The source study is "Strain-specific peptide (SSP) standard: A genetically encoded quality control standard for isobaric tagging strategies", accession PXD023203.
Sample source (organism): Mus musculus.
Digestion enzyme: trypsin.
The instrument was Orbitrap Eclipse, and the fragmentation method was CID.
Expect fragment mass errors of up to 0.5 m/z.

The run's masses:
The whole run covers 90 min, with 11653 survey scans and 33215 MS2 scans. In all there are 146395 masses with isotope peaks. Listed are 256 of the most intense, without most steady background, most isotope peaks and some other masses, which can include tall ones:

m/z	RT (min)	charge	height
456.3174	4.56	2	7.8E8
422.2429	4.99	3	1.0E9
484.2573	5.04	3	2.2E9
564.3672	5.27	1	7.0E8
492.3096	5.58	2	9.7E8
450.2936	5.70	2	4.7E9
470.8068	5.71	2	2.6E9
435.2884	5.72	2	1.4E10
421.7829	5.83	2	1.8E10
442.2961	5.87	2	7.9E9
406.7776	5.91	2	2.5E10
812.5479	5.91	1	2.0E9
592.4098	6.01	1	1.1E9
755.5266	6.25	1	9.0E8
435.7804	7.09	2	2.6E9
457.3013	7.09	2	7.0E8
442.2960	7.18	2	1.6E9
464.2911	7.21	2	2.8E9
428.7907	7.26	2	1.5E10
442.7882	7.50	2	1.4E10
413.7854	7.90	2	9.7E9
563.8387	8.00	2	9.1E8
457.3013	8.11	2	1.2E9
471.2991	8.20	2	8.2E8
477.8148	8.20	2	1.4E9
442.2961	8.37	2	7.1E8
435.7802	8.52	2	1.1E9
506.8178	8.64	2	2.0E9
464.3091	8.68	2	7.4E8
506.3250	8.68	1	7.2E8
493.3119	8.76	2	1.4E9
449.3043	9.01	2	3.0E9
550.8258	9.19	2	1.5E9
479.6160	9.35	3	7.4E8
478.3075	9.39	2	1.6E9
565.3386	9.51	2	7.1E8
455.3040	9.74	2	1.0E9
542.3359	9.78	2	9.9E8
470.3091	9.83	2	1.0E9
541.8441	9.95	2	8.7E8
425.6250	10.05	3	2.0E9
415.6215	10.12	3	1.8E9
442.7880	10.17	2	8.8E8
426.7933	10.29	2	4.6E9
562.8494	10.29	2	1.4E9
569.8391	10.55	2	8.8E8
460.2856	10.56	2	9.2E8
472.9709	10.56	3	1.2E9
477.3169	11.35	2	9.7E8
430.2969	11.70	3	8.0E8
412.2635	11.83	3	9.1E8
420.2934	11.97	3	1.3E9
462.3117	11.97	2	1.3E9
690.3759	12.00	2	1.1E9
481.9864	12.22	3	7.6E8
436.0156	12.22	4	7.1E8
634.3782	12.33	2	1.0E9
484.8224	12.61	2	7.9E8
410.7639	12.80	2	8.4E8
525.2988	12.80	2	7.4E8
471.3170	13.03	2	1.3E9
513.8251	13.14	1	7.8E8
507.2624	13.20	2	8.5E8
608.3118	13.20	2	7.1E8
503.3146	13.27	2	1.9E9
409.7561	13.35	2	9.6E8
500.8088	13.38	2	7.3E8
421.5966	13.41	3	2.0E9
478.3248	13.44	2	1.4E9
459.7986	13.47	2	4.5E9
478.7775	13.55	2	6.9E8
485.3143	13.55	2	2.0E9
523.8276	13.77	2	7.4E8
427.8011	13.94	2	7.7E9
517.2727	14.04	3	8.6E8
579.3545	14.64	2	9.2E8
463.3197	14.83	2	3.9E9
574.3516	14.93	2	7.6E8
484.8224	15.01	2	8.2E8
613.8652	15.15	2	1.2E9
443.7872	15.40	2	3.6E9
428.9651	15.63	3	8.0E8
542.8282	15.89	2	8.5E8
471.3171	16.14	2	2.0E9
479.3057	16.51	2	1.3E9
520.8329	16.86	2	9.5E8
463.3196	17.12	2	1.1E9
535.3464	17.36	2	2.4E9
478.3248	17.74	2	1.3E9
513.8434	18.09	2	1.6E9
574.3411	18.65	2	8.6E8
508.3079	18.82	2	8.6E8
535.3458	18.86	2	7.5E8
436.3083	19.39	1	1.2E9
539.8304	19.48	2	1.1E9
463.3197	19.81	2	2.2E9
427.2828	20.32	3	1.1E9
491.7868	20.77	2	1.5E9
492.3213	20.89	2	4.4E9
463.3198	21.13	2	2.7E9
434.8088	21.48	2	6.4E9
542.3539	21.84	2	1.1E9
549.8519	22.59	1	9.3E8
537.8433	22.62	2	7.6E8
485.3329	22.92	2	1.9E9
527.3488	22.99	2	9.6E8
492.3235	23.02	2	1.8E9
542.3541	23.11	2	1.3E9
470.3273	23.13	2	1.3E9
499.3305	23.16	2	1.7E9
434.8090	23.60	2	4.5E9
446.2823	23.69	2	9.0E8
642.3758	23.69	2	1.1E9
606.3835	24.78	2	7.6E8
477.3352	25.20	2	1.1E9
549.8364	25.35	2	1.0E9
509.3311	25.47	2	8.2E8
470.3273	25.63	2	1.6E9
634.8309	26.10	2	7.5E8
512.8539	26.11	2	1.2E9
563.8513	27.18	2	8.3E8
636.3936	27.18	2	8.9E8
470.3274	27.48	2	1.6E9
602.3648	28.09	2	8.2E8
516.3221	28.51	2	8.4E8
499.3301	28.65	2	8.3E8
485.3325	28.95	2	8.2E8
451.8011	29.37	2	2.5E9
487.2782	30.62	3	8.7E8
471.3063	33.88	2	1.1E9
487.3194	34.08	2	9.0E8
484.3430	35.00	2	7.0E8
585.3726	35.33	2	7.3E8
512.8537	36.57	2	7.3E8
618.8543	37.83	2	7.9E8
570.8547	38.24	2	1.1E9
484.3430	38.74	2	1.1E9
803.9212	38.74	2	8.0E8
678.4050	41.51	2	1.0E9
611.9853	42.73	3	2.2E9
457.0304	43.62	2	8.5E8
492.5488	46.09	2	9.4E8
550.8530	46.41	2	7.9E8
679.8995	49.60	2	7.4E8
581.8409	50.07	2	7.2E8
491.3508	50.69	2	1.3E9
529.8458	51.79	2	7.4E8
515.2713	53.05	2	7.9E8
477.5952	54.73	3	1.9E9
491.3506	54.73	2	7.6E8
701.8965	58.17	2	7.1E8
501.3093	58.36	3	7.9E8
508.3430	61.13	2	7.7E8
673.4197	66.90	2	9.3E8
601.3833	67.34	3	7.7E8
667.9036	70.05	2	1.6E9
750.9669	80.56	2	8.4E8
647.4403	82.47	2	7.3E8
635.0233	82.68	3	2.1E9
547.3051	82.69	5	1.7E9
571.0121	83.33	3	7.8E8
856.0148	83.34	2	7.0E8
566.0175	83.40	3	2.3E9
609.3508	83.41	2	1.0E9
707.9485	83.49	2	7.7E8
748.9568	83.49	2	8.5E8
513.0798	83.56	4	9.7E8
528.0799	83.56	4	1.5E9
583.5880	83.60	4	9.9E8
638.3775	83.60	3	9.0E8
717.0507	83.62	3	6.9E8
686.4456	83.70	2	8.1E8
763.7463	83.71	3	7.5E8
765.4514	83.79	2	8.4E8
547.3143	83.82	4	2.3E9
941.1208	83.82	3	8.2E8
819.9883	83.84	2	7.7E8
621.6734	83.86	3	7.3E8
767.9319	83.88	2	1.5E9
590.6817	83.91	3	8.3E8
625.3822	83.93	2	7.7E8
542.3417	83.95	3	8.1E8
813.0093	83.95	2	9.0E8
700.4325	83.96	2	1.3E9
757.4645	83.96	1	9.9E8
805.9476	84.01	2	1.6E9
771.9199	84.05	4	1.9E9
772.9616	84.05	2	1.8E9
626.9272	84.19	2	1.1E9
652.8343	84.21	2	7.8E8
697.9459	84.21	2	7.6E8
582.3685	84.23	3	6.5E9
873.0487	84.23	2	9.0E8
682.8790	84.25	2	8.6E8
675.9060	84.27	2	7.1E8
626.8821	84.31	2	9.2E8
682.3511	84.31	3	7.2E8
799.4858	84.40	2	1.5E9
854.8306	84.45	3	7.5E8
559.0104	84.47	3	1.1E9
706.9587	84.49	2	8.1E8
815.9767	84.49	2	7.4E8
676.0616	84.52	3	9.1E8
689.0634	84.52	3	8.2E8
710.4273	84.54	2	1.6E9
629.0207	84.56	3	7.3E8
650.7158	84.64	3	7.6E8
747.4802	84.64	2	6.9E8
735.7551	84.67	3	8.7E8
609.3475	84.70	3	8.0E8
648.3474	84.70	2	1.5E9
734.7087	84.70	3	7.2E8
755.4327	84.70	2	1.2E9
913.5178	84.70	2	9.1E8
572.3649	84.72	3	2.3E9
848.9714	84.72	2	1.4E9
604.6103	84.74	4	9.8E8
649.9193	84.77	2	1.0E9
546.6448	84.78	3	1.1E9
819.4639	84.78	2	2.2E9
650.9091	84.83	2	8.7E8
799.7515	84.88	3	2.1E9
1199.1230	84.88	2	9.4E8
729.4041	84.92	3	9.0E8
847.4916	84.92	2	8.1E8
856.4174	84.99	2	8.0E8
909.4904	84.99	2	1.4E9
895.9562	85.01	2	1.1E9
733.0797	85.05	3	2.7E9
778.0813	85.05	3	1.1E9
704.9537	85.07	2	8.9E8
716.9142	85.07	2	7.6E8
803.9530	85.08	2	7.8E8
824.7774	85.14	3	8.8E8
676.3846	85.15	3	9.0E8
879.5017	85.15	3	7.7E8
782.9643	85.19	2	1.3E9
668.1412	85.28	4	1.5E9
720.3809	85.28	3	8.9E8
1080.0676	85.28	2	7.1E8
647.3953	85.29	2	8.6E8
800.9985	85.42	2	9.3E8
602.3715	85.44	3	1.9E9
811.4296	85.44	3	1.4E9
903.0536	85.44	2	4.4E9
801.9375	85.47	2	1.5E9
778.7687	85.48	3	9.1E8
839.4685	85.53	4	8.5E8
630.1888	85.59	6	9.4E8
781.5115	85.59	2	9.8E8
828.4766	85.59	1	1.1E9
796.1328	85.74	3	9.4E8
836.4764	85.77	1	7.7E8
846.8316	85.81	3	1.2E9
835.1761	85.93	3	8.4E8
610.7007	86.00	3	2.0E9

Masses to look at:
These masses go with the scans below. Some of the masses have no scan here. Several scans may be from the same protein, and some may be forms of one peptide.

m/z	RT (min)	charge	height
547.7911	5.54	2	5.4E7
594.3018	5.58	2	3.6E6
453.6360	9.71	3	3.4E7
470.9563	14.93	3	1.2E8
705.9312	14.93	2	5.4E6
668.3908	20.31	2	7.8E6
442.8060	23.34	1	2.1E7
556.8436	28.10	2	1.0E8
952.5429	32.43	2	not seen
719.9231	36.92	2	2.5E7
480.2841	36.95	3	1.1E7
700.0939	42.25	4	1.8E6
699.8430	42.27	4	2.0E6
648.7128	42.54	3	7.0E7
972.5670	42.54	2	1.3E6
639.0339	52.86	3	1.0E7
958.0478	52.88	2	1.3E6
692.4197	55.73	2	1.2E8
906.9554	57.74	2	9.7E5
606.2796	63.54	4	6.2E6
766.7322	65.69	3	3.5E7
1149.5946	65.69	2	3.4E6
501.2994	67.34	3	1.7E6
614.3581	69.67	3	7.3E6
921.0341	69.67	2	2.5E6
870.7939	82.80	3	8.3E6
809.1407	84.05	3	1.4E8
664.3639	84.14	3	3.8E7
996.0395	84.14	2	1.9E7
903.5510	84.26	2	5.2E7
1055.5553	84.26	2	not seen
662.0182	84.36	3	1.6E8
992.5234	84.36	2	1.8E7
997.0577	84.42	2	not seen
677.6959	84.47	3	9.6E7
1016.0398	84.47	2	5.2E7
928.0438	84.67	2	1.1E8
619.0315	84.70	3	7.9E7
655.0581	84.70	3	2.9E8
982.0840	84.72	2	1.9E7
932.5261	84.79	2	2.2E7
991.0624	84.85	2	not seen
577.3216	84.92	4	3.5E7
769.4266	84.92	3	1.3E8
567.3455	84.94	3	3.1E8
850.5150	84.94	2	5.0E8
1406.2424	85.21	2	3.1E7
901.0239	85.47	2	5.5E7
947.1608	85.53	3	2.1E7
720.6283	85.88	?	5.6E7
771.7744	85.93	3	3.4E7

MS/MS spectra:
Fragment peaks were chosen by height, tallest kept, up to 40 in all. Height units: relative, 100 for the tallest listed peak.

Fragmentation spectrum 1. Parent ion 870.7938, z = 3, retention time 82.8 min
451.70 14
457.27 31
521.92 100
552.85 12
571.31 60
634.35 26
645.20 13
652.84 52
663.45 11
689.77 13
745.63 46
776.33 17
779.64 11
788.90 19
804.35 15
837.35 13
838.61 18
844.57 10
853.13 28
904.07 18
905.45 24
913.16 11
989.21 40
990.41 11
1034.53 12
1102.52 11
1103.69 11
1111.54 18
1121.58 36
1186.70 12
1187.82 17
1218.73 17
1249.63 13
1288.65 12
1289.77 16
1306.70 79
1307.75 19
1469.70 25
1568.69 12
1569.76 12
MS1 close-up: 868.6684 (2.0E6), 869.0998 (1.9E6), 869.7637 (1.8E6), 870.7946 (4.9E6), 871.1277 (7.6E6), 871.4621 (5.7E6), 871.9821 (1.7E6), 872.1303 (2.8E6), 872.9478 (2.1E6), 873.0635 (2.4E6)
Hits: {"[TMTpro]-TGLSIHEVYGQSETGISSATLR": "99%"}
Matched peaks:
| m/z | ion |
|---|---|
| 521.92 | b7++ |
| 1306.70 | y13+ |
| 571.31 | b8++ |
| 652.84 | b9++ |
| 745.63 | b11++ |
| 989.21 | b16++ |
| 1121.58 | y11+ |
| 457.27 | b6++ |
| 634.35 | y6+ |
| 1469.70 | y14+ |
| 905.45 | y9+ |
| 788.90 | b12++ |
| 1307.75 | y13+ iso1 |
| 904.07 | b14++ |
| 1111.54 | b19++ |
| 1218.73 | b21++ |
| 804.35 | y8+ |
| 1249.63 | y12+ |
| 1288.65 | y13-H2O+ |
| 1034.53 | y10+ |
| 1568.69 | y15+ |
| 1569.76 | y15+ iso1 |
| 663.45 | b4+ |
| 844.57 | b13-H2O++ |

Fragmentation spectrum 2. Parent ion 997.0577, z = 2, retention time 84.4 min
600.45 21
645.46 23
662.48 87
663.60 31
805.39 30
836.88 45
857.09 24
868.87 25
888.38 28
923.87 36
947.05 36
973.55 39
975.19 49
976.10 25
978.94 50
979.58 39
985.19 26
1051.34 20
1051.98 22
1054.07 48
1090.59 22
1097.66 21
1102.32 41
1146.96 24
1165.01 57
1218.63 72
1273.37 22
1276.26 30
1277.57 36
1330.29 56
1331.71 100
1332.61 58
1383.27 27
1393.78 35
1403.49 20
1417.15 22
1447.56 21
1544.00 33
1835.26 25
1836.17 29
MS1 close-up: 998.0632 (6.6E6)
Hits: {"[TMTpro]-LQDEIDEALPNK[TMTpro]": "99%"}
Matched peaks:
| m/z | ion |
|---|---|
| 1331.71 | b9+ |
| 662.48 | y3+ |
| 1218.63 | b8+ |
| 663.60 | y3+ iso1 |
| 645.46 | y3-NH3+ |
| 1090.59 | y7+ |
| 1447.56 | y10+ |

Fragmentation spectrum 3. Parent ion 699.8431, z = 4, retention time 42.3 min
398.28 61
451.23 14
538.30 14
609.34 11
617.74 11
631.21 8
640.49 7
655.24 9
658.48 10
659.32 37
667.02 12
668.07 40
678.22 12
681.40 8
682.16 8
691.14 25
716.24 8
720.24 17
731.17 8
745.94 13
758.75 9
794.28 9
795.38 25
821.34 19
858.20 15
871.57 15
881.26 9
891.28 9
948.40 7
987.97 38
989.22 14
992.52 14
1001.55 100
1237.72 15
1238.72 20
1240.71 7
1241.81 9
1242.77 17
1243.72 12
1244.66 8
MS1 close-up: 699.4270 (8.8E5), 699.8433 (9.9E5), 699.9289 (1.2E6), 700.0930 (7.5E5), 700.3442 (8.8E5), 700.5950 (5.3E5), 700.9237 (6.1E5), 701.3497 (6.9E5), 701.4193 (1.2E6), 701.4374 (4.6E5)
Hits: {"[TMTpro]-GNEDTPYEAVHSHPYPC[Carbamidomethyl]SK[TMTpro]": "99%"}
Matched peaks:
| m/z | ion |
|---|---|
| 1001.55 | b15++ |
| 398.28 | y4++ |
| 668.07 | b15+++ |
| 659.32 | y14+++ |
| 691.14 | b10++ |
| 795.38 | y4+ |
| 821.34 | b5+ |
| 720.24 | b4+ |
| 871.57 | b13++ |
| 858.20 | y12++ |
| 992.52 | b15-H2O++ |
| 538.30 | y2+ |
| 451.23 | y1+ |
| 681.40 | y3-NH3+ |
| 640.49 | y8++ |

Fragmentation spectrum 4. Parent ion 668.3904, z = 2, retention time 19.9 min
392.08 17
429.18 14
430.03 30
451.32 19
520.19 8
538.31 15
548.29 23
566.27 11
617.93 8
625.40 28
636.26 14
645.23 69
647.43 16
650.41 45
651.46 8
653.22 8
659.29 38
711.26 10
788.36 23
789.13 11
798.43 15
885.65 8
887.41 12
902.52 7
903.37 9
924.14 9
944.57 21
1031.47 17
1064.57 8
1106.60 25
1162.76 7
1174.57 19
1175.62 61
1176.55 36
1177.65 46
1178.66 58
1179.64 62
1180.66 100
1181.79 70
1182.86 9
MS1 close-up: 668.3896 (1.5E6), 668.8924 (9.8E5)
Hits: {"[TMTpro]-SGVYSSK[TMTpro]": "99%"}
Matched peaks:
| m/z | ion |
|---|---|
| 659.29 | precursor-H2O++ |
| 625.40 | y3+ |
| 548.29 | b3+ |
| 788.36 | y4+ |
| 944.57 | y6+ |
| 451.32 | y1+ |
| 392.08 | b1+ |
| 798.43 | b5+ |
| 538.31 | y2+ |
| 887.41 | y5+ |
| 711.26 | b4+ |
| 520.19 | a3+ or y2-H2O+ |
| 885.65 | b6+ |

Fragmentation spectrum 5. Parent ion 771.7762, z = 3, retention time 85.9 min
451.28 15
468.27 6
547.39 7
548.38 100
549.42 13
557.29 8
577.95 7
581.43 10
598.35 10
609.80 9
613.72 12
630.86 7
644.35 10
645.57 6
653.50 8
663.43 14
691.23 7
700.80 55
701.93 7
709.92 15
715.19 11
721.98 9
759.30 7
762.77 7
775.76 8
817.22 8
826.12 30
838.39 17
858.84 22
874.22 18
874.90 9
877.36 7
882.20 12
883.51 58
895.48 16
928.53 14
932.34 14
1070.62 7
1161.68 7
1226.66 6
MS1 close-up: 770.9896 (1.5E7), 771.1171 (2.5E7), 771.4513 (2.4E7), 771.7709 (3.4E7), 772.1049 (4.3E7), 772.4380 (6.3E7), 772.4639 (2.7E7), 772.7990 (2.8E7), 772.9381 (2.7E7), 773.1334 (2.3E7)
Hits: {"[TMTpro]-GTEVFPILGSLMTDPK[TMTpro]": "90%"}
Matched peaks:
| m/z | ion |
|---|---|
| 548.38 | y2+ |
| 883.51 | b14++ |
| 700.80 | b11-H2O++ |
| 826.12 | b13++ |
| 838.39 | b5+ |
| 895.48 | y5+ |
| 709.92 | b11++ |
| 451.28 | y1+ |
| 663.43 | y3+ |
| 932.34 | b15++ |
| 549.42 | y2+ iso1 |
| 644.35 | b10-H2O++ |
| 581.43 | b8++ |
| 609.80 | b9++ |
| 653.50 | b10++ |
| 1161.68 | b8+ |
| 468.27 | b6++ |

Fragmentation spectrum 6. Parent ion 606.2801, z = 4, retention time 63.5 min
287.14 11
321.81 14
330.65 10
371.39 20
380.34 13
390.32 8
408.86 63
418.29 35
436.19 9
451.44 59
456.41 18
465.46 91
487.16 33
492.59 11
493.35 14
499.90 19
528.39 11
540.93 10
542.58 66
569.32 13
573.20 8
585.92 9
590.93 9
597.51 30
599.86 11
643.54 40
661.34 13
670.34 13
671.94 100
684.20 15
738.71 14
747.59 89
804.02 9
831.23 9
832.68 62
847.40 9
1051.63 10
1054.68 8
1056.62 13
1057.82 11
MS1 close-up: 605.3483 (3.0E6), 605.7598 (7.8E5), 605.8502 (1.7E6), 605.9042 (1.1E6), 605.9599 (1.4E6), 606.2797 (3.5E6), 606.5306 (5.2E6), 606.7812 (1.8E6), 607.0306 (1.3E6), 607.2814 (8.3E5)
Hits: {"[TMTpro]-MHSVGIC[Trioxidation]GSDVHYWEHGR": "90%"}
Matched peaks:
| m/z | ion |
|---|---|
| 671.94 | y11++ |
| 465.46 | b6++ |
| 747.59 | y12++ |
| 542.58 | y8++ |
| 408.86 | b5++ |
| 832.68 | y14++ |
| 643.54 | y10++ |
| 684.20 | y5+ |
| 670.34 | b10++ |
| 661.34 | b10-H2O++ |
| 380.34 | b4++ |
| 569.32 | b8++ |
| 599.86 | y9++ |
| 287.14 | b2++ |
| 330.65 | b3++ |
| 540.93 | b7++ |
| 590.93 | y9-H2O++ |
| 804.02 | y13++ |
| 436.19 | b1+ |
| 847.40 | y6+ |
| 573.20 | b2+ |

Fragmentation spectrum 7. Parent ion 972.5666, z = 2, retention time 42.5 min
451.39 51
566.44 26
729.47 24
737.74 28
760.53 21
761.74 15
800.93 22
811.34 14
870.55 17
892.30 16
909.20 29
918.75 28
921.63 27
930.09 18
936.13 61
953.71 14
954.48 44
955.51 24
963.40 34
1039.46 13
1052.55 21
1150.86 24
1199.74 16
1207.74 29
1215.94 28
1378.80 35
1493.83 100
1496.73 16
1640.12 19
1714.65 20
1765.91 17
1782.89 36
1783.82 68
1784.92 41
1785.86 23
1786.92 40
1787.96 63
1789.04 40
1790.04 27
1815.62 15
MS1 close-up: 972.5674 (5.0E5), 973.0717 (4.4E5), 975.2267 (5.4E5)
Hits: {"[TMTpro]-K[TMTpro]SEVYYDK[TMTpro]": "99%"}
Matched peaks:
| m/z | ion |
|---|---|
| 1493.83 | b7+ |
| 451.39 | y1+ |
| 1378.80 | b6+ |
| 963.40 | precursor-H2O++ |
| 1207.74 | y7+ |
| 737.74 | b1+ |
| 1215.94 | b5+ |
| 566.44 | y2+ |
| 729.47 | y3+ |
| 1052.55 | b4+ |
| 892.30 | y4+ |
| 953.71 | b3+ |

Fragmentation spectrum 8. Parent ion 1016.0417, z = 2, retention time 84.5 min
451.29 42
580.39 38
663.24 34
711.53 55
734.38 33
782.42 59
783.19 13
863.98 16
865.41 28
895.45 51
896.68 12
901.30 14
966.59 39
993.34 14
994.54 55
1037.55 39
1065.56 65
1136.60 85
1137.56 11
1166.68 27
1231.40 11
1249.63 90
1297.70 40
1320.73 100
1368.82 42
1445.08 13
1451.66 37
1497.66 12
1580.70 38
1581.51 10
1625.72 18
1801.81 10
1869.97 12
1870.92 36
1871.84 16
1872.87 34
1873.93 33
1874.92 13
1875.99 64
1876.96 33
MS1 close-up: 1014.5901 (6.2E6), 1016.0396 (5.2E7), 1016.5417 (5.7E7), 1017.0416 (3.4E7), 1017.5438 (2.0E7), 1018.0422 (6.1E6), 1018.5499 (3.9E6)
Hits: {"[TMTpro]-TQEAMEAALAMEK[TMTpro]": "99%"}
Matched peaks:
| m/z | ion |
|---|---|
| 1320.73 | b10+ |
| 1249.63 | b9+ |
| 1136.60 | b8+ |
| 1065.56 | b7+ |
| 782.42 | y4+ |
| 711.53 | y3+ |
| 994.54 | b6+ |
| 895.45 | y5+ |
| 451.29 | y1+ |
| 1368.82 | y10+ |
| 1297.70 | y9+ |
| 966.59 | y6+ |
| 1037.55 | y7+ |
| 1580.70 | b12+ |
| 580.39 | y2+ |
| 1451.66 | b11+ |
| 663.24 | b3+ |
| 734.38 | b4+ |
| 865.41 | b5+ |
| 1166.68 | y8+ |
| 1625.72 | y12+ |
| 1497.66 | y11+ |
| 1137.56 | b8+ iso1 |
| 1581.51 | b12+ iso1 |

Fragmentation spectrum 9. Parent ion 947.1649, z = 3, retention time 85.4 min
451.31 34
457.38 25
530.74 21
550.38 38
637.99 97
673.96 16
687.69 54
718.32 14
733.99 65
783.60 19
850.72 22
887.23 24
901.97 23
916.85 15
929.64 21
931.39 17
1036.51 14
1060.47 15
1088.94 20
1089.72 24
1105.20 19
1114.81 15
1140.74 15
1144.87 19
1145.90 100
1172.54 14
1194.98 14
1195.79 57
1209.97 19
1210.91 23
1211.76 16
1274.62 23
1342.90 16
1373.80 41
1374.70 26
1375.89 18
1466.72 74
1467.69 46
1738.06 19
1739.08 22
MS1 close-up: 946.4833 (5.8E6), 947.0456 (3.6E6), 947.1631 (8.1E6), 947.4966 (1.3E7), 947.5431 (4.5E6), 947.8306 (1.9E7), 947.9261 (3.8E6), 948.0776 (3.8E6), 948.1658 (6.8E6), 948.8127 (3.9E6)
Hits: {"[TMTpro]-DHGDLAFVDVPNDSS[Formyl]FQIVK[TMTpro]": "20%", "[TMTpro]-DHGDLAFVDVPNDS[Formyl]SFQIVK[TMTpro]": "15%"}
Matched peaks, assuming the first:
| m/z | ion |
|---|---|
| 1145.90 | b18++ |
| 637.99 | b9++ |
| 1466.72 | y10+ |
| 733.99 | y10++ |
| 687.69 | b10++ |
| 1467.69 | y10+ iso1 |
| 1373.80 | b10+ |
| 550.38 | y2+ |
| 451.31 | y1+ |
| 1374.70 | b10+ iso1 |
| 457.38 | b6++ |
| 1210.91 | y19++ |
| 1274.62 | b9+ |
| 850.72 | b13++ |
| 530.74 | b7++ |
| 1088.94 | b17++ |
| 783.60 | y11++ |
| 1060.47 | b7+ |
| 1140.74 | y7+ |
| 1194.98 | b19++ |
| 1036.51 | y6-NH3+ |

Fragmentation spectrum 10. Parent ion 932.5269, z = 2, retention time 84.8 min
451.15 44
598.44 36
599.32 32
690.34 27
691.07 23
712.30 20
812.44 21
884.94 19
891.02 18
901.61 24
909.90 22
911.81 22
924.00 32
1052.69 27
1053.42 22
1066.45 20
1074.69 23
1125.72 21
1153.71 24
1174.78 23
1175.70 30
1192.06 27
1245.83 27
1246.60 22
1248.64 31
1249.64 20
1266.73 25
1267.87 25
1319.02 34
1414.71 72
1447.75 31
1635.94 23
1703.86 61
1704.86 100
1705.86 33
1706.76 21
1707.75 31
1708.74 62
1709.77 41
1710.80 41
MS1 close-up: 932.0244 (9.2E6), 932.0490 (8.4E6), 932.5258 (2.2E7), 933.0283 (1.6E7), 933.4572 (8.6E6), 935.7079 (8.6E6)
Hits: {"[TMTpro]-GEQATFNTLFK[TMTpro]": "99%"}
Matched peaks:
| m/z | ion |
|---|---|
| 451.15 | y1+ |
| 598.44 | y2+ |
| 924.00 | precursor-H2O++ |
| 1248.64 | b9-H2O+ |
| 690.34 | b4+ |
| 1245.83 | y8+ |
| 1052.69 | b7+ |
| 1266.73 | b9+ |
| 1267.87 | b9+ iso1 |
| 1153.71 | b8+ |
| 1174.78 | y7+ |
| 1125.72 | a8+ |
| 812.44 | y4+ |
| 1249.64 | b9-H2O+ iso1 |

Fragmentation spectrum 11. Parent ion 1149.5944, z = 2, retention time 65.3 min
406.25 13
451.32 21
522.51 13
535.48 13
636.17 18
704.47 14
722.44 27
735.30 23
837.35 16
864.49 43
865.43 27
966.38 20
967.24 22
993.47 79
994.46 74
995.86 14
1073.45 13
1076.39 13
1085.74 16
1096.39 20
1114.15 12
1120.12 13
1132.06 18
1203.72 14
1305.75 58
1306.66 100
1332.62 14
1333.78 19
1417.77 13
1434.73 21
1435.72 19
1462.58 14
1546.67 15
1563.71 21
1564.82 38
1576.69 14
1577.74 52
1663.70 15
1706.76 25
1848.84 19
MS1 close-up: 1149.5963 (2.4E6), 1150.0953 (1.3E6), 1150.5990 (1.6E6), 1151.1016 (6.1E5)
Hits: {"[TMTpro]-TETVEEPLEEDEAAK[TMTpro]": "99%"}
Matched peaks:
| m/z | ion |
|---|---|
| 993.47 | b6+ |
| 1305.75 | y9+ |
| 864.49 | b5+ |
| 865.43 | b5+ iso1 |
| 722.44 | y4+ |
| 735.30 | b4+ |
| 451.32 | y1+ |
| 1563.71 | y11+ |
| 1434.73 | y10+ |
| 966.38 | y6+ |
| 1435.72 | y10+ iso1 |
| 636.17 | b3+ |
| 837.35 | y5+ |
| 1546.67 | y11-NH3+ |
| 1203.72 | b8+ |
| 1332.62 | b9+ |
| 704.47 | y4-H2O+ |
| 1576.69 | b11+ |
| 1417.77 | y10-NH3+ |
| 535.48 | b2+ |
| 406.25 | b1+ |
| 522.51 | y2+ |

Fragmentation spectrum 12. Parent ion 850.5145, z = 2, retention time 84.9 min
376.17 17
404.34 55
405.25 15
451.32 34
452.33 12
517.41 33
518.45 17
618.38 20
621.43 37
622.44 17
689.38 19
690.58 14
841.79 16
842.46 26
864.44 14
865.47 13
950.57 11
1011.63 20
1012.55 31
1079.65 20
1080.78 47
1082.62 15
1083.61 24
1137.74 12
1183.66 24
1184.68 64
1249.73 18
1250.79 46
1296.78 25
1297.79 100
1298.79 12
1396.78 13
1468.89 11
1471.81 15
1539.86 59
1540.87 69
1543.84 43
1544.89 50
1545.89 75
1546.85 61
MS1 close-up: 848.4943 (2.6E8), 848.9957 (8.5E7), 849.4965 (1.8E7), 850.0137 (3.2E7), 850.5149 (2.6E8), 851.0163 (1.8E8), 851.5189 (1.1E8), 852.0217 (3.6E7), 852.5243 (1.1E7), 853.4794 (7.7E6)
Hits: {"[TMTpro]-VITAFNEGLK[TMTpro]": "99%"}
Matched peaks:
| m/z | ion |
|---|---|
| 404.34 | b1+ |
| 621.43 | y3+ |
| 451.32 | y1+ |
| 517.41 | b2+ |
| 1296.78 | y9+ |
| 1183.66 | y8+ |
| 618.38 | b3+ |
| 1011.63 | y6+ |
| 1079.65 | b7+ |
| 689.38 | b4+ |
| 1249.73 | b9+ |
| 376.17 | a1+ |
| 622.44 | y3+ iso1 |
| 841.79 | precursor-H2O++ |
| 1082.62 | y7+ |
| 405.25 | b1+ iso1 |
| 864.44 | y5+ |
| 452.33 | y1+ iso1 |
| 950.57 | b6+ |

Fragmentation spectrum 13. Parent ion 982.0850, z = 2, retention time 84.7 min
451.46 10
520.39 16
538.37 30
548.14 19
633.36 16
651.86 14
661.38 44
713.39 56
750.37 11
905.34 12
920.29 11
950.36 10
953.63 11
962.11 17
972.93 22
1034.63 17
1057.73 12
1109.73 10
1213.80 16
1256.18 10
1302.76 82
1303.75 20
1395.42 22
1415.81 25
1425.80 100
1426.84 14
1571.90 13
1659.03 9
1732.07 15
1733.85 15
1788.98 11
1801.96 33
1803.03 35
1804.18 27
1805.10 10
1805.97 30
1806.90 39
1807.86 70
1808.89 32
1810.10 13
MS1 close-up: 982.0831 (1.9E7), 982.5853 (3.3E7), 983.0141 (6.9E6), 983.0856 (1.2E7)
Hits: {"[TMTpro]-SGVLPWLRPDSK[TMTpro]": "99%"}
Matched peaks:
| m/z | ion |
|---|---|
| 1425.80 | b10+ |
| 1302.76 | y8+ |
| 713.39 | b10++ |
| 661.38 | b4+ |
| 538.37 | y2+ |
| 1415.81 | y9+ |
| 972.93 | precursor-H2O++ |
| 1303.75 | y8+ iso1 |
| 520.39 | a3+ or y2-H2O+ |
| 633.36 | a4+ |
| 1213.80 | b8+ |
| 651.86 | y8++ |
| 1426.84 | b10+ iso1 |
| 1571.90 | y11+ |
| 1057.73 | b7+ |
| 750.37 | y4+ |
| 451.46 | y1+ |

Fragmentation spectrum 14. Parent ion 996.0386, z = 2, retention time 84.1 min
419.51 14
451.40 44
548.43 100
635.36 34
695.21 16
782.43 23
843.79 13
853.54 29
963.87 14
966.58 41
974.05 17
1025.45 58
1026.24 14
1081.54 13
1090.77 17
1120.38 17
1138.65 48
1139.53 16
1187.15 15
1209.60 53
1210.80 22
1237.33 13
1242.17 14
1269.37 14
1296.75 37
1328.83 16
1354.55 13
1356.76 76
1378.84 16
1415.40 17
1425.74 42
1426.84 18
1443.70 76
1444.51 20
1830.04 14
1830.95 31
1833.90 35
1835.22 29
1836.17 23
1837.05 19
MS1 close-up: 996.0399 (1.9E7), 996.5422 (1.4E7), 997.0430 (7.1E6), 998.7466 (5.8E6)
Hits: {"[TMTpro]-NFETNDLAFSPK[TMTpro]": "99%"}
Matched peaks:
| m/z | ion |
|---|---|
| 548.43 | y2+ |
| 1443.70 | b10+ |
| 1356.76 | b9+ |
| 1025.45 | b6+ |
| 1209.60 | b8+ |
| 1138.65 | b7+ |
| 451.40 | y1+ |
| 1425.74 | y10+ |
| 966.58 | y6+ |
| 1296.75 | y9+ |
| 635.36 | y3+ |
| 853.54 | y5+ |
| 782.43 | y4+ |
| 1210.80 | b8+ iso1 |
| 1444.51 | b10+ iso1 |
| 1426.84 | y10+ iso1 |
| 695.21 | b3+ |
| 1139.53 | b7+ iso1 |
| 1081.54 | y7+ |

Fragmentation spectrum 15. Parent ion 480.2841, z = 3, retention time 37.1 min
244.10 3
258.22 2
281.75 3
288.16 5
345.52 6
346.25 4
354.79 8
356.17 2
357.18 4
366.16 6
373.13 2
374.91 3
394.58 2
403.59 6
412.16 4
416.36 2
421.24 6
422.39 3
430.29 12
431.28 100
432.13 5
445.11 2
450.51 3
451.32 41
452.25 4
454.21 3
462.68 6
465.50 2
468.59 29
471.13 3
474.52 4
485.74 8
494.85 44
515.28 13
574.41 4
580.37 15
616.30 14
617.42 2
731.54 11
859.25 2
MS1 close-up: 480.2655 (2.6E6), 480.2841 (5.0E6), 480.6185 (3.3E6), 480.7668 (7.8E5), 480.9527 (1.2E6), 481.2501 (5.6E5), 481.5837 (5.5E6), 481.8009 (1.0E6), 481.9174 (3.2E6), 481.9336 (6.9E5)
Hits: {"[TMTpro]-PLTDQEK[TMTpro]": "90%", "[TMTpro]-AGPSLEEK[TMTpro]": "5%"}
Matched peaks, assuming the first:
| m/z | ion |
|---|---|
| 494.85 | b6++ |
| 451.32 | y1+ |
| 580.37 | y2+ |
| 616.30 | b3+ |
| 515.28 | b2+ |
| 430.29 | b5++ |
| 731.54 | b4+ |
| 485.74 | b6-H2O++ |
| 354.79 | y3++ |
| 462.68 | y5++ |
| 452.25 | y1+ iso1 |
| 412.16 | y4++ |
| 617.42 | b3+ iso1 |

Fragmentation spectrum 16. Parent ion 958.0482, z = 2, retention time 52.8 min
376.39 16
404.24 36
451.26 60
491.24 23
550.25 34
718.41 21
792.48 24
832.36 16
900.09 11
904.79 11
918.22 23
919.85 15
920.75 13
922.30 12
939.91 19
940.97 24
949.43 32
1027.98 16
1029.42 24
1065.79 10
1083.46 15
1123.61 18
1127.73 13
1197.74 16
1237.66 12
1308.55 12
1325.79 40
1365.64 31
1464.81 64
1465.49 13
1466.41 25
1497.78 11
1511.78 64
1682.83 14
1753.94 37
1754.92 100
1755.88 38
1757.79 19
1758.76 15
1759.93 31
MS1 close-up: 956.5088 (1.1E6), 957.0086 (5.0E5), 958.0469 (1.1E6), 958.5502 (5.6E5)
Hits: {"[TMTpro]-VSVQNYQNQVK[TMTpro]": "99%"}
Matched peaks:
| m/z | ion |
|---|---|
| 1464.81 | b10+ |
| 1511.78 | y10+ |
| 451.26 | y1+ |
| 1325.79 | y8+ |
| 404.24 | b1+ |
| 550.25 | y2+ |
| 949.43 | precursor-H2O++ |
| 1365.64 | b9+ |
| 792.48 | y4+ |
| 491.24 | b2+ |
| 718.41 | b4+ |
| 1123.61 | b7+ |
| 376.39 | a1+ |
| 832.36 | b5+ |
| 1197.74 | y7+ |
| 1083.46 | y6+ |
| 1237.66 | b8+ |
| 1308.55 | y8-NH3+ |

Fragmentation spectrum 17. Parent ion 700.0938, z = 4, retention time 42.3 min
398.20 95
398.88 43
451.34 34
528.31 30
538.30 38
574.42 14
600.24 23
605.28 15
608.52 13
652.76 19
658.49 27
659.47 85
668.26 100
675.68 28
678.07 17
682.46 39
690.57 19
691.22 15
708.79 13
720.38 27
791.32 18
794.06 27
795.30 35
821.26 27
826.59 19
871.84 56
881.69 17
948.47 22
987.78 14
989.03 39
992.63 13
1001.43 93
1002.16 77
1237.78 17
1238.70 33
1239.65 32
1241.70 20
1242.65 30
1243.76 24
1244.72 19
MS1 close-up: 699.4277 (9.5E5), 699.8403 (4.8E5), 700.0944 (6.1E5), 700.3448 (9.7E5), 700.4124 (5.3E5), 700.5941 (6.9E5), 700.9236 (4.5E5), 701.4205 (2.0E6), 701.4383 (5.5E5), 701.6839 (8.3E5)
Hits: {"[TMTpro]-GNEDTPYEAVHSHPYPC[Carbamidomethyl]SK[TMTpro] as its M+1 isotope": "99%"}
Matched peaks:
| m/z | ion |
|---|---|
| 668.26 | b15+++ |
| 398.20 | y4++ |
| 1001.43 | b15++ |
| 659.47 | y14+++ |
| 871.84 | b13++ |
| 538.30 | y2+ |
| 795.30 | y4+ |
| 451.34 | y1+ |
| 528.31 | y6++ |
| 821.26 | b5+ |
| 720.38 | b4+ |
| 794.06 | y11++ or b12-H2O++ |
| 691.22 | b10++ |
| 605.28 | b3+ |
| 708.79 | y9++ |
| 992.63 | b15-H2O++ |

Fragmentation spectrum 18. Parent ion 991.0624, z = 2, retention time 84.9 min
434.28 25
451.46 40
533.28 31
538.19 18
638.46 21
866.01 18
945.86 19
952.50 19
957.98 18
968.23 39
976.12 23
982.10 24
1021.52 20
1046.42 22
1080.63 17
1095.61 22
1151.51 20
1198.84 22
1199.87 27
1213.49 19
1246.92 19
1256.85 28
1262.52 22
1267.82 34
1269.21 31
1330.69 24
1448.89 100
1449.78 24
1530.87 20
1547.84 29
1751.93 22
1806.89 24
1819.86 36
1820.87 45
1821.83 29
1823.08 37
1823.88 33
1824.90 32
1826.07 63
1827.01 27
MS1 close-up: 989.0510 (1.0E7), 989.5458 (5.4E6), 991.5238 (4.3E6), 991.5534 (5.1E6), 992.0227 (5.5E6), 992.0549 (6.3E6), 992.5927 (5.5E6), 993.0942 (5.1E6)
Hits: {"[TMTpro]-EVPLSAQWDISK[TMTpro]": "99%"}
Matched peaks:
| m/z | ion |
|---|---|
| 1448.89 | y10+ |
| 451.46 | y1+ |
| 533.28 | b2+ |
| 1547.84 | y11+ |
| 434.28 | b1+ |
| 1330.69 | b9+ |
| 1449.78 | y10+ iso1 |
| 982.10 | precursor-H2O++ |
| 1151.51 | y7+ |
| 1530.87 | b11+ or y11-NH3+ |
| 952.50 | y5+ |
| 538.19 | y2+ |
| 1080.63 | y6+ |

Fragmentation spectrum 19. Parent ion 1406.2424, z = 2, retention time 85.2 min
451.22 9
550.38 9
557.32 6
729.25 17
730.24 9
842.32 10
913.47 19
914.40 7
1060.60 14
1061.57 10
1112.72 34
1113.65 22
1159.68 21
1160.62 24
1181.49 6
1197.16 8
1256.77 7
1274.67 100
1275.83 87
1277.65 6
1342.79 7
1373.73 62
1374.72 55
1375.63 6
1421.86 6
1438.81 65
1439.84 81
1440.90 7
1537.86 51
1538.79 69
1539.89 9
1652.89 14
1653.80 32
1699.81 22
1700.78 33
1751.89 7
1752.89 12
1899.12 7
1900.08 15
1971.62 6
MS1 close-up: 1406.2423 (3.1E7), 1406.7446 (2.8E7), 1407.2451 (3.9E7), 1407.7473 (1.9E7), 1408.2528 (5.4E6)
Hits: {"[TMTpro]-DHGDLAFVDVPNDSSFQIVK[TMTpro]": "99%"}
Matched peaks:
| m/z | ion |
|---|---|
| 1274.67 | b9+ |
| 1275.83 | b9+ iso1 |
| 1438.81 | y10+ |
| 1373.73 | b10+ |
| 1374.72 | b10+ iso1 |
| 1537.86 | y11+ |
| 1112.72 | y7+ |
| 1113.65 | y7+ iso1 |
| 1699.81 | b13+ |
| 1159.68 | b8+ |
| 913.47 | b6+ |
| 729.25 | b4+ |
| 1652.89 | y12+ |
| 1060.60 | b7+ |
| 842.32 | b5+ |
| 1061.57 | b7+ iso1 |
| 451.22 | y1+ |
| 550.38 | y2+ |
| 730.24 | b4+ iso1 |
| 1256.77 | b9-H2O+ |
| 1899.12 | y14+ |
| 914.40 | b6+ iso1 |
| 1751.89 | y13+ |
| 1421.86 | y10-NH3+ |
| 557.32 | b2+ |

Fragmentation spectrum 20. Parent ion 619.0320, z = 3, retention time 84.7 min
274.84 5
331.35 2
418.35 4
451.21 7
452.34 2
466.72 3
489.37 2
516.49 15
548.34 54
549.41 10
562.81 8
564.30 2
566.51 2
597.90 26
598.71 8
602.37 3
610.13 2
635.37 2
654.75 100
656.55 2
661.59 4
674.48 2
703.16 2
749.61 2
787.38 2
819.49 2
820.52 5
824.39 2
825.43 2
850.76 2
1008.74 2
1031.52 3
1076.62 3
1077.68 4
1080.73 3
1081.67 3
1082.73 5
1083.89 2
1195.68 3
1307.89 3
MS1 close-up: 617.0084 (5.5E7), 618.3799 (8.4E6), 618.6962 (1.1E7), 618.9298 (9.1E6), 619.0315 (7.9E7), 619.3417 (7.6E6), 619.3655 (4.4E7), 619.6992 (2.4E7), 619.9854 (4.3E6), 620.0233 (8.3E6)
Hits: {"[TMTpro]-DVELNGVYIPK[TMTpro]": "90%"}
Matched peaks:
| m/z | ion |
|---|---|
| 654.75 | b9++ |
| 548.34 | y2+ |
| 597.90 | b8++ |
| 516.49 | b7++ |
| 549.41 | y2+ iso1 |
| 451.21 | y1+ |
| 274.84 | y2++ |
| 661.59 | y3+ |
| 1077.68 | y7-NH3+ |
| 466.72 | b6++ |
| 1307.89 | b9+ |
| 1031.52 | b7+ |
| 824.39 | y4+ |
| 331.35 | y3++ |
| 452.34 | y1+ iso1 |

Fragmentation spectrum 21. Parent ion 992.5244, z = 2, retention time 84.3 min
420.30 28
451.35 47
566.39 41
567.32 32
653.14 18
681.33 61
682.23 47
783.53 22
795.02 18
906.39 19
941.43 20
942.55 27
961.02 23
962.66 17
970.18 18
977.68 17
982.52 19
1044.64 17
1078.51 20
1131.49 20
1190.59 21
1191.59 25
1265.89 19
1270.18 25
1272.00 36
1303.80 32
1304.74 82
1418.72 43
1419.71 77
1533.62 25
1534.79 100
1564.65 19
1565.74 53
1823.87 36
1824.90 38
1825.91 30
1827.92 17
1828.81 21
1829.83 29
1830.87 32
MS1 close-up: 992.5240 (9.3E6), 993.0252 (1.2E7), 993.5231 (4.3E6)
Hits: {"[TMTpro]-DFNPQHFLDDK[TMTpro]": "99%"}
Matched peaks:
| m/z | ion |
|---|---|
| 681.33 | b3+ or y3+ |
| 451.35 | y1+ |
| 1418.72 | b9+ |
| 566.39 | y2+ |
| 1303.80 | y8+ |
| 420.30 | b1+ |
| 1533.62 | b10+ |
| 1190.59 | b7+ |
| 1078.51 | y6+ |
| 941.43 | y5+ |
| 1564.65 | y10+ |
| 906.39 | b5+ |

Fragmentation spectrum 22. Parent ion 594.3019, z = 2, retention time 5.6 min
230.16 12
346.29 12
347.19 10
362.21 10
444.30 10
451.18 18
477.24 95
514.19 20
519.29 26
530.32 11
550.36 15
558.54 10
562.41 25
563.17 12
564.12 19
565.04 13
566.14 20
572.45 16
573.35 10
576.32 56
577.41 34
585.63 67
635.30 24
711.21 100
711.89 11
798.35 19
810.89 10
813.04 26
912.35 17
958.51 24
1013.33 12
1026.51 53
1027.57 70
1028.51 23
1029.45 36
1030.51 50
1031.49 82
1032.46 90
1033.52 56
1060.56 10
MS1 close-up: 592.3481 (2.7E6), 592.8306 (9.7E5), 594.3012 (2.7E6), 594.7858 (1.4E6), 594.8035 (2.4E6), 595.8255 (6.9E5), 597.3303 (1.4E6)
Hits: {"[TMTpro]-GDSAYNTR": "99%"}
Matched peaks:
| m/z | ion |
|---|---|
| 711.21 | y6+ |
| 477.24 | b2+ |
| 585.63 | precursor-H2O++ |
| 635.30 | b4+ |
| 798.35 | b5+ |
| 564.12 | b3+ |
| 912.35 | b6+ |
| 1013.33 | b7+ |
| 362.21 | b1+ |

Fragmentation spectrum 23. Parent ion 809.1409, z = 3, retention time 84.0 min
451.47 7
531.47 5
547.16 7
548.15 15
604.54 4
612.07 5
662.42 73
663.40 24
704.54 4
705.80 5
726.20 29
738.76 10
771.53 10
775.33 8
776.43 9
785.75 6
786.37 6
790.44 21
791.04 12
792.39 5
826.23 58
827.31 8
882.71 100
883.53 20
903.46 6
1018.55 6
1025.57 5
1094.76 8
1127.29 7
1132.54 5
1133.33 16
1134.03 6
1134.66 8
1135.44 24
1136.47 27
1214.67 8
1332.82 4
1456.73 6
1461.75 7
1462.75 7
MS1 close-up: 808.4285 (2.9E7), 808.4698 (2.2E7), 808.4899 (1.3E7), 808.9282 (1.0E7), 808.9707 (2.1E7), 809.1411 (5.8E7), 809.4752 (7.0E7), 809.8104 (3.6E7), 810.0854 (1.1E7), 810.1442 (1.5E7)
Hits: {"[TMTpro]-K[TMTpro]LQDEIDEALPNK[TMTpro]": "99%"}
Matched peaks:
| m/z | ion |
|---|---|
| 882.71 | b10++ |
| 662.42 | y3+ |
| 826.23 | b9++ |
| 726.20 | b7++ |
| 663.40 | y3+ iso1 |
| 790.44 | b8++ |
| 775.33 | y4+ |
| 451.47 | y1+ |
| 612.07 | b5++ |
| 1332.82 | y9+ |

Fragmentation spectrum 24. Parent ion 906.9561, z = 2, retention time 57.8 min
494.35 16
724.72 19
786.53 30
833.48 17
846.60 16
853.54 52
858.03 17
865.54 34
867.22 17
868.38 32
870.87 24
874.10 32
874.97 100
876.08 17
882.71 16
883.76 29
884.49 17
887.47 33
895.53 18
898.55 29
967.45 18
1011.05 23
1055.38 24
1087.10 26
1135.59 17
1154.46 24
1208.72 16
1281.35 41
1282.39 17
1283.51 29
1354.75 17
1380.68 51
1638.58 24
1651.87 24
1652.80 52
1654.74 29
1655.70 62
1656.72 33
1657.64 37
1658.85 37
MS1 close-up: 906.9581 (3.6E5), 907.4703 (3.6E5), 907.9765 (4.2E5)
Hits: {"[TMTpro]-QNYS[Formyl]TEVEAAVNR": "50%", "[TMTpro]-QNYST[Formyl]EVEAAVNR": "35%"}
Matched peaks, assuming the first:
| m/z | ion |
|---|---|
| 1380.68 | y12+ |
| 887.47 | y8+ |
| 1283.51 | b8+ |
| 1055.38 | b6+ |
| 1154.46 | b7+ |
| 1638.58 | b12+ |
| 1354.75 | b9+ |

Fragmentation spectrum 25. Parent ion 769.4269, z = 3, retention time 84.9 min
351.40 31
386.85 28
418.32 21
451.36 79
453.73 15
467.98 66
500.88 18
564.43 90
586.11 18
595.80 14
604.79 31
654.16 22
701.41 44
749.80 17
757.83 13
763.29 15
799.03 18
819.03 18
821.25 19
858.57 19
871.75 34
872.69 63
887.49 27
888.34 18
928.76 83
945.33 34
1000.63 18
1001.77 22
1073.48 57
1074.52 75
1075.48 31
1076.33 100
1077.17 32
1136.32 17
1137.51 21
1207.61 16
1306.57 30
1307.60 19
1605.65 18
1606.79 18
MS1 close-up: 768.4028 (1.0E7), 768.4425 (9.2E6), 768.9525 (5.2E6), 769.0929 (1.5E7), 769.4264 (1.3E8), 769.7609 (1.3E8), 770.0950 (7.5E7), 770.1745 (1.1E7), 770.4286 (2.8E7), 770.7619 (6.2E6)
Hits: {"[TMTpro]-IC[Carbamidomethyl]DQISDAVLDAHLK[TMTpro]": "99%"}
Matched peaks:
| m/z | ion |
|---|---|
| 564.43 | y2+ |
| 928.76 | b14++ |
| 451.36 | y1+ |
| 467.98 | b5++ |
| 701.41 | y3+ |
| 945.33 | y14++ |
| 871.75 | b13++ |
| 351.40 | y3++ |
| 604.79 | b8++ |
| 1306.57 | b9+ |
| 386.85 | y4++ |
| 887.49 | y5+ |
| 654.16 | b9++ |
| 418.32 | b1+ |
| 821.25 | b4+ |
| 1307.60 | b9+ iso1 |
| 586.11 | y8++ |
| 500.88 | y6++ |
| 1000.63 | y6+ |
| 1605.65 | b12+ |
| 1606.79 | b12+ iso1 |
| 888.34 | y5+ iso1 |
| 1136.32 | b7+ |
| 1207.61 | b8+ |

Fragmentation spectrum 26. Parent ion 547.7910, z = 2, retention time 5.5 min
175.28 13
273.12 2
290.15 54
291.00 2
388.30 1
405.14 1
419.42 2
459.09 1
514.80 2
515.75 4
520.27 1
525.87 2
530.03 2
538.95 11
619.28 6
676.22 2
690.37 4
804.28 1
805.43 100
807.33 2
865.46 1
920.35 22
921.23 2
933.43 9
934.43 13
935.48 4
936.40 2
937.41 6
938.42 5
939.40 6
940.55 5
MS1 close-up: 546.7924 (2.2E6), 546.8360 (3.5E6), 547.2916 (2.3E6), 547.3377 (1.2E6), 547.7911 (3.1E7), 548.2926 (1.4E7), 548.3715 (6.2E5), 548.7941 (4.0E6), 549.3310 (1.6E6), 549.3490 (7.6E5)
Hits: {"[TMTpro]-NTVADDR": "99%"}
Matched peaks:
| m/z | ion |
|---|---|
| 805.43 | b5+ |
| 290.15 | y2+ |
| 920.35 | b6+ |
| 175.28 | y1+ |
| 538.95 | precursor-H2O++ |
| 619.28 | b3+ |
| 690.37 | b4+ |
| 273.12 | y2-NH3+ |
| 419.42 | b1+ |
| 921.23 | b6+ iso1 |
| 405.14 | y3+ |
| 520.27 | b2+ |

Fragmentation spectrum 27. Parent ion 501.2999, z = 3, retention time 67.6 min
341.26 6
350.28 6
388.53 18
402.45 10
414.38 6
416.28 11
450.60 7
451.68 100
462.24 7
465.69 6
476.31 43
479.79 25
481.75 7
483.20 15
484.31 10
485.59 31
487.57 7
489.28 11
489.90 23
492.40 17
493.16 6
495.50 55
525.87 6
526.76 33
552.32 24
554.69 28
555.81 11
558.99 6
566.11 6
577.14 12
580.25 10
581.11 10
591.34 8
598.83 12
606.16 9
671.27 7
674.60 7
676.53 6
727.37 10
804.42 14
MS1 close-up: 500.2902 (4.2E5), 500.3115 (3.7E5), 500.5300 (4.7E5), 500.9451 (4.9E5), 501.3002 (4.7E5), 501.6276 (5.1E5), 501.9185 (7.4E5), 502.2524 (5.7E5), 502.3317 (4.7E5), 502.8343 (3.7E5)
Hits: none found

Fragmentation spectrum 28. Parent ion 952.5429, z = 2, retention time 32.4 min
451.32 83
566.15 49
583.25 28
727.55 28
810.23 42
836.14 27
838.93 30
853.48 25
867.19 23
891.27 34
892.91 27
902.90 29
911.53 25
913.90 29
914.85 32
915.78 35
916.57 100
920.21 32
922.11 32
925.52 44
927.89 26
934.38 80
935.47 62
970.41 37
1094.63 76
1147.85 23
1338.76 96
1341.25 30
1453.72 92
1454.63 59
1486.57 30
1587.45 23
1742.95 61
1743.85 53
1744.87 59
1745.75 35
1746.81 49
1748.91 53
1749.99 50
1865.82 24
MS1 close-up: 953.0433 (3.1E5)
Hits: {"[TMTpro]-IK[TMTpro]EDEDDK[TMTpro]": "98%"}
Matched peaks:
| m/z | ion |
|---|---|
| 1338.76 | b6+ |
| 1453.72 | b7+ |
| 451.32 | y1+ |
| 1094.63 | b4+ |
| 1454.63 | b7+ iso1 |
| 566.15 | y2+ |
| 925.52 | y5+ |
| 810.23 | y4+ |
| 1486.57 | y7+ |
| 727.55 | b7++ |

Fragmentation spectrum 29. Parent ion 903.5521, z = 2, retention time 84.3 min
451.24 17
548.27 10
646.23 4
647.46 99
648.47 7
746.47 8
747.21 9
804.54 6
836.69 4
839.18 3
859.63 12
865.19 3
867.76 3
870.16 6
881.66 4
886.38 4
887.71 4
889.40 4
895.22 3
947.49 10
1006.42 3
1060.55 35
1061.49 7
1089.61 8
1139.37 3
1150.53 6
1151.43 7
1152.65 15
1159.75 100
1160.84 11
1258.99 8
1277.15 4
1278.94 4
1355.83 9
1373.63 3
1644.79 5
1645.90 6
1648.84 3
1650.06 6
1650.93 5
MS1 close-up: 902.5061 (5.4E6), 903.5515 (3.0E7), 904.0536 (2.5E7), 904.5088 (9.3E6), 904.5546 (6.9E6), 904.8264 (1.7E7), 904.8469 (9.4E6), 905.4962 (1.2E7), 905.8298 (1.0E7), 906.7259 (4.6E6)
Hits: {"[TMTpro]-QDAQSLLVPVK[TMTpro]": "99%"}
Matched peaks:
| m/z | ion |
|---|---|
| 1159.75 | b8+ |
| 647.46 | y3+ |
| 1060.55 | b7+ |
| 451.24 | y1+ |
| 859.63 | y5+ |
| 1160.84 | b8+ iso1 |
| 548.27 | b2+ |
| 947.49 | b6+ |
| 1355.83 | b10+ |
| 747.21 | b4+ |
| 746.47 | y4+ |
| 1061.49 | b7+ iso1 |
| 648.47 | y3+ iso1 |
| 1373.63 | y10+ |

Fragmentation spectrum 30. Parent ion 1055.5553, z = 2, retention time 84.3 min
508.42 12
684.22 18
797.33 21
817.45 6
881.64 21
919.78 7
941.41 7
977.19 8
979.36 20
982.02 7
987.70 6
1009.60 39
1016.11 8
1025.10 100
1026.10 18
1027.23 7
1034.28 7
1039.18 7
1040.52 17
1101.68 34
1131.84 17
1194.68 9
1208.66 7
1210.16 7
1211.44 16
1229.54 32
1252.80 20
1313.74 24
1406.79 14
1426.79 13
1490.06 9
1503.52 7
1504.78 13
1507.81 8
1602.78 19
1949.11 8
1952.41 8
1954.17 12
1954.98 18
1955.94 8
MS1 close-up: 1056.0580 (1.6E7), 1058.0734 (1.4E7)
Hits: {"[TMTpro]-GIMEEDSYPYIGK[TMTpro]": "90%"}
Matched peaks:
| m/z | ion |
|---|---|
| 1229.54 | b8+ |
| 881.64 | y5+ |
| 979.36 | b6+ |
| 1602.78 | b11+ |
| 1131.84 | y7+ |
| 1211.44 | b8-H2O+ |
| 1504.78 | y10+ |
| 508.42 | y2+ |

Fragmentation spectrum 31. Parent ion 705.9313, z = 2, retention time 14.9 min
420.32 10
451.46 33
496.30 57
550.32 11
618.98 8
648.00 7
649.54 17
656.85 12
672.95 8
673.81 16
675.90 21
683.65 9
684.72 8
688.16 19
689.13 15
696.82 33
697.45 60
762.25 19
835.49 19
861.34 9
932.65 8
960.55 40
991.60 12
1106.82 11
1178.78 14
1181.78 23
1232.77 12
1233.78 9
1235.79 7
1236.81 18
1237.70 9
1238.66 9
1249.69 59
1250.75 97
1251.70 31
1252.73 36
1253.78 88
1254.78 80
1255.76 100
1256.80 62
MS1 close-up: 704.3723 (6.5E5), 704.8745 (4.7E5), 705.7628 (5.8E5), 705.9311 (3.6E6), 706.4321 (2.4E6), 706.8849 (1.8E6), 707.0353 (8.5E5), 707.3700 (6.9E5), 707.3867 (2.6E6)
Hits: {"[TMTpro]-DRGEVVK[TMTpro]": "95%"}
Matched peaks:
| m/z | ion |
|---|---|
| 496.30 | y6++ |
| 960.55 | b6+ |
| 696.82 | precursor-H2O++ |
| 451.46 | y1+ |
| 835.49 | y5+ |
| 762.25 | b4+ |
| 649.54 | y3+ |
| 991.60 | y6+ |
| 550.32 | y2+ |
| 420.32 | b1+ |
| 861.34 | b5+ |
| 932.65 | a6+ |

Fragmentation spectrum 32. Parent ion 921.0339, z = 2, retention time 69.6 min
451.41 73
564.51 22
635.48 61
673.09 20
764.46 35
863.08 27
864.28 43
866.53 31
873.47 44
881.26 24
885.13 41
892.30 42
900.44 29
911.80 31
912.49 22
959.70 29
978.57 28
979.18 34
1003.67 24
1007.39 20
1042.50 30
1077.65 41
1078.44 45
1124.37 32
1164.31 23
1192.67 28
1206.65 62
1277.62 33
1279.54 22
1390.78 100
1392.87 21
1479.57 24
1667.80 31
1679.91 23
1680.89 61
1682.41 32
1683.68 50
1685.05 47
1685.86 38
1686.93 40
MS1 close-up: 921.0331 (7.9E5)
Hits: {"[TMTpro]-GSLSNTNVEALK[TMTpro]": "99%"}
Matched peaks:
| m/z | ion |
|---|---|
| 1390.78 | b11+ |
| 451.41 | y1+ |
| 1206.65 | b9+ |
| 635.48 | y3+ |
| 1077.65 | b8+ |
| 764.46 | y4+ |
| 1277.62 | b10+ |
| 911.80 | precursor-H2O++ |
| 959.70 | y6-H2O+ |
| 1192.67 | y8+ |
| 978.57 | b7+ |
| 1279.54 | y9+ |
| 564.51 | y2+ |
| 1392.87 | y10+ |

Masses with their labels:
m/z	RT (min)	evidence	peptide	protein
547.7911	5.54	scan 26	[TMTpro]-NTVADDR	Pm20d1
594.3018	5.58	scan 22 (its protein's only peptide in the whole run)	[TMTpro]-GDSAYNTR	Itga1 (rests on one peptide)
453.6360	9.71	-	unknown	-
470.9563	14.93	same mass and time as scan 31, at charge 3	[TMTpro]-DRGEVVK[TMTpro]	Acsm1
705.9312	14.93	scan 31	[TMTpro]-DRGEVVK[TMTpro]	Acsm1
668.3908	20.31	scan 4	[TMTpro]-SGVYSSK[TMTpro]	Ctsh
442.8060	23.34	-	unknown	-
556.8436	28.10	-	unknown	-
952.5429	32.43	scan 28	[TMTpro]-IK[TMTpro]EDEDDK[TMTpro]	Hsp90b1
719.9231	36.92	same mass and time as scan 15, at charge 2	[TMTpro]-PLTDQEK[TMTpro]	Pygl
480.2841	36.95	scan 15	[TMTpro]-PLTDQEK[TMTpro]	Pygl
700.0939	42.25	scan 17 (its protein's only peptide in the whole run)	[TMTpro]-GNEDTPYEAVHSHPYPC[Carbamidomethyl]SK[TMTpro] as its M+1 isotope	Hsd3b7 (rests on one peptide)
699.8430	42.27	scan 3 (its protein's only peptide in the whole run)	[TMTpro]-GNEDTPYEAVHSHPYPC[Carbamidomethyl]SK[TMTpro]	Hsd3b7 (rests on one peptide)
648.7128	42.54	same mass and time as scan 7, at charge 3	[TMTpro]-K[TMTpro]SEVYYDK[TMTpro]	Hsd11b1
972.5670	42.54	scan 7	[TMTpro]-K[TMTpro]SEVYYDK[TMTpro]	Hsd11b1
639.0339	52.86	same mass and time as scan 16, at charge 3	[TMTpro]-VSVQNYQNQVK[TMTpro]	Pm20d1
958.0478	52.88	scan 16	[TMTpro]-VSVQNYQNQVK[TMTpro]	Pm20d1
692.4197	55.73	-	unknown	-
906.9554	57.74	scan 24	[TMTpro]-QNYS[Formyl]TEVEAAVNR (site uncertain)	Ftl1
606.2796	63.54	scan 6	[TMTpro]-MHSVGIC[Trioxidation]GSDVHYWEHGR	Sord
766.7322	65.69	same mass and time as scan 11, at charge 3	[TMTpro]-TETVEEPLEEDEAAK[TMTpro]	Hsp90b1
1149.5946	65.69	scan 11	[TMTpro]-TETVEEPLEEDEAAK[TMTpro]	Hsp90b1
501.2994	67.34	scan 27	unknown	-
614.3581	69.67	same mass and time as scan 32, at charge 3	[TMTpro]-GSLSNTNVEALK[TMTpro]	Acot12
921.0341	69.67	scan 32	[TMTpro]-GSLSNTNVEALK[TMTpro]	Acot12
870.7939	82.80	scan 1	[TMTpro]-TGLSIHEVYGQSETGISSATLR	Acsm1
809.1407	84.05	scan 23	[TMTpro]-K[TMTpro]LQDEIDEALPNK[TMTpro]	Cyp3a11
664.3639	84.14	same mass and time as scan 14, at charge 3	[TMTpro]-NFETNDLAFSPK[TMTpro]	Hao1
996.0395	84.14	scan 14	[TMTpro]-NFETNDLAFSPK[TMTpro]	Hao1
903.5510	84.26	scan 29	[TMTpro]-QDAQSLLVPVK[TMTpro]	Aass
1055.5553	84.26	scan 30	[TMTpro]-GIMEEDSYPYIGK[TMTpro]	Ctsh
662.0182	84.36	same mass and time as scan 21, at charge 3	[TMTpro]-DFNPQHFLDDK[TMTpro]	Cyp2a12
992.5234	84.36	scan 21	[TMTpro]-DFNPQHFLDDK[TMTpro]	Cyp2a12
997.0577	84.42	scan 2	[TMTpro]-LQDEIDEALPNK[TMTpro]	Cyp3a11
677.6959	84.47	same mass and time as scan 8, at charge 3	[TMTpro]-TQEAMEAALAMEK[TMTpro]	Ftl1
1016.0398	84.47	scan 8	[TMTpro]-TQEAMEAALAMEK[TMTpro]	Ftl1
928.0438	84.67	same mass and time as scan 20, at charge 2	[TMTpro]-DVELNGVYIPK[TMTpro]	Cyp3a11 (or a close relative)
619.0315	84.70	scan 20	[TMTpro]-DVELNGVYIPK[TMTpro]	Cyp3a11 (or a close relative)
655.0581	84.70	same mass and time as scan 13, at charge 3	[TMTpro]-SGVLPWLRPDSK[TMTpro]	Mat1a
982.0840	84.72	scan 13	[TMTpro]-SGVLPWLRPDSK[TMTpro]	Mat1a
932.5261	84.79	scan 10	[TMTpro]-GEQATFNTLFK[TMTpro]	Cyp2a12
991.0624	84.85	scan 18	[TMTpro]-EVPLSAQWDISK[TMTpro]	Acot12
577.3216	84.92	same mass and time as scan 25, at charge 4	[TMTpro]-IC[Carbamidomethyl]DQISDAVLDAHLK[TMTpro]	Mat1a
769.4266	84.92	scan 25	[TMTpro]-IC[Carbamidomethyl]DQISDAVLDAHLK[TMTpro]	Mat1a
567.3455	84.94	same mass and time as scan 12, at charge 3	[TMTpro]-VITAFNEGLK[TMTpro]	Hbb-b2 (or a close relative)
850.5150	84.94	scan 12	[TMTpro]-VITAFNEGLK[TMTpro]	Hbb-b2 (or a close relative)
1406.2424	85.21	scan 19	[TMTpro]-DHGDLAFVDVPNDSSFQIVK[TMTpro]	Arg1
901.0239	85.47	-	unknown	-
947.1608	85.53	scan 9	[TMTpro]-DHGDLAFVDVPNDSS[Formyl]FQIVK[TMTpro] (only a guess)	Arg1, if the peptide is right
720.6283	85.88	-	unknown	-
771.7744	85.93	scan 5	[TMTpro]-GTEVFPILGSLMTDPK[TMTpro]	Cyp2a12

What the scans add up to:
- Scans 1 and 31: 2 peptides of Acyl-coenzyme A synthetase ACSM1, mitochondrial (Acsm1, Q91VA0). These scans cover residues 355-376 and 502-508 of its 573 residues.
- Scans 2, 20 and 23: 3 peptides of Cytochrome P450 3A11 (Cyp3a11, Q64459). These scans cover residues 331-343 and 381-391 of its 504 residues. 1 of the peptides could also come from a close relative.
- Scans 4 and 30: 2 peptides of Pro-cathepsin H (Ctsh, P49935). These scans cover residues 196-208 and 262-268 of its 333 residues.
- Scans 5, 10 and 21: 3 peptides of Cytochrome P450 2A12 (Cyp2a12, P56593). These scans cover residues 101-111, 386-401 and 408-418 of its 492 residues.
- Scans 8 and 24: 2 peptides of Ferritin light chain 1 (Ftl1, P29391). These scans cover residues 7-19 and 93-105 of its 183 residues.
- Scans 11 and 28: 2 peptides of Endoplasmin (Hsp90b1, P08113). These scans cover residues 286-300 and 701-708 of its 802 residues.
- Scans 13 and 25: 2 peptides of S-adenosylmethionine synthase isoform type-1 (Mat1a, Q91X83). These scans cover residues 34-48 and 171-182 of its 396 residues.
- Scans 16 and 26: 2 peptides of N-fatty-acyl-amino acid synthase/hydrolase PM20D1 (Pm20d1, Q8C165). These scans cover residues 380-386 and 471-481 of its 503 residues.
- Scans 18 and 32: 2 peptides of Acetyl-coenzyme A thioesterase (Acot12, Q9DBK0). These scans cover residues 337-348 and 350-361 of its 556 residues.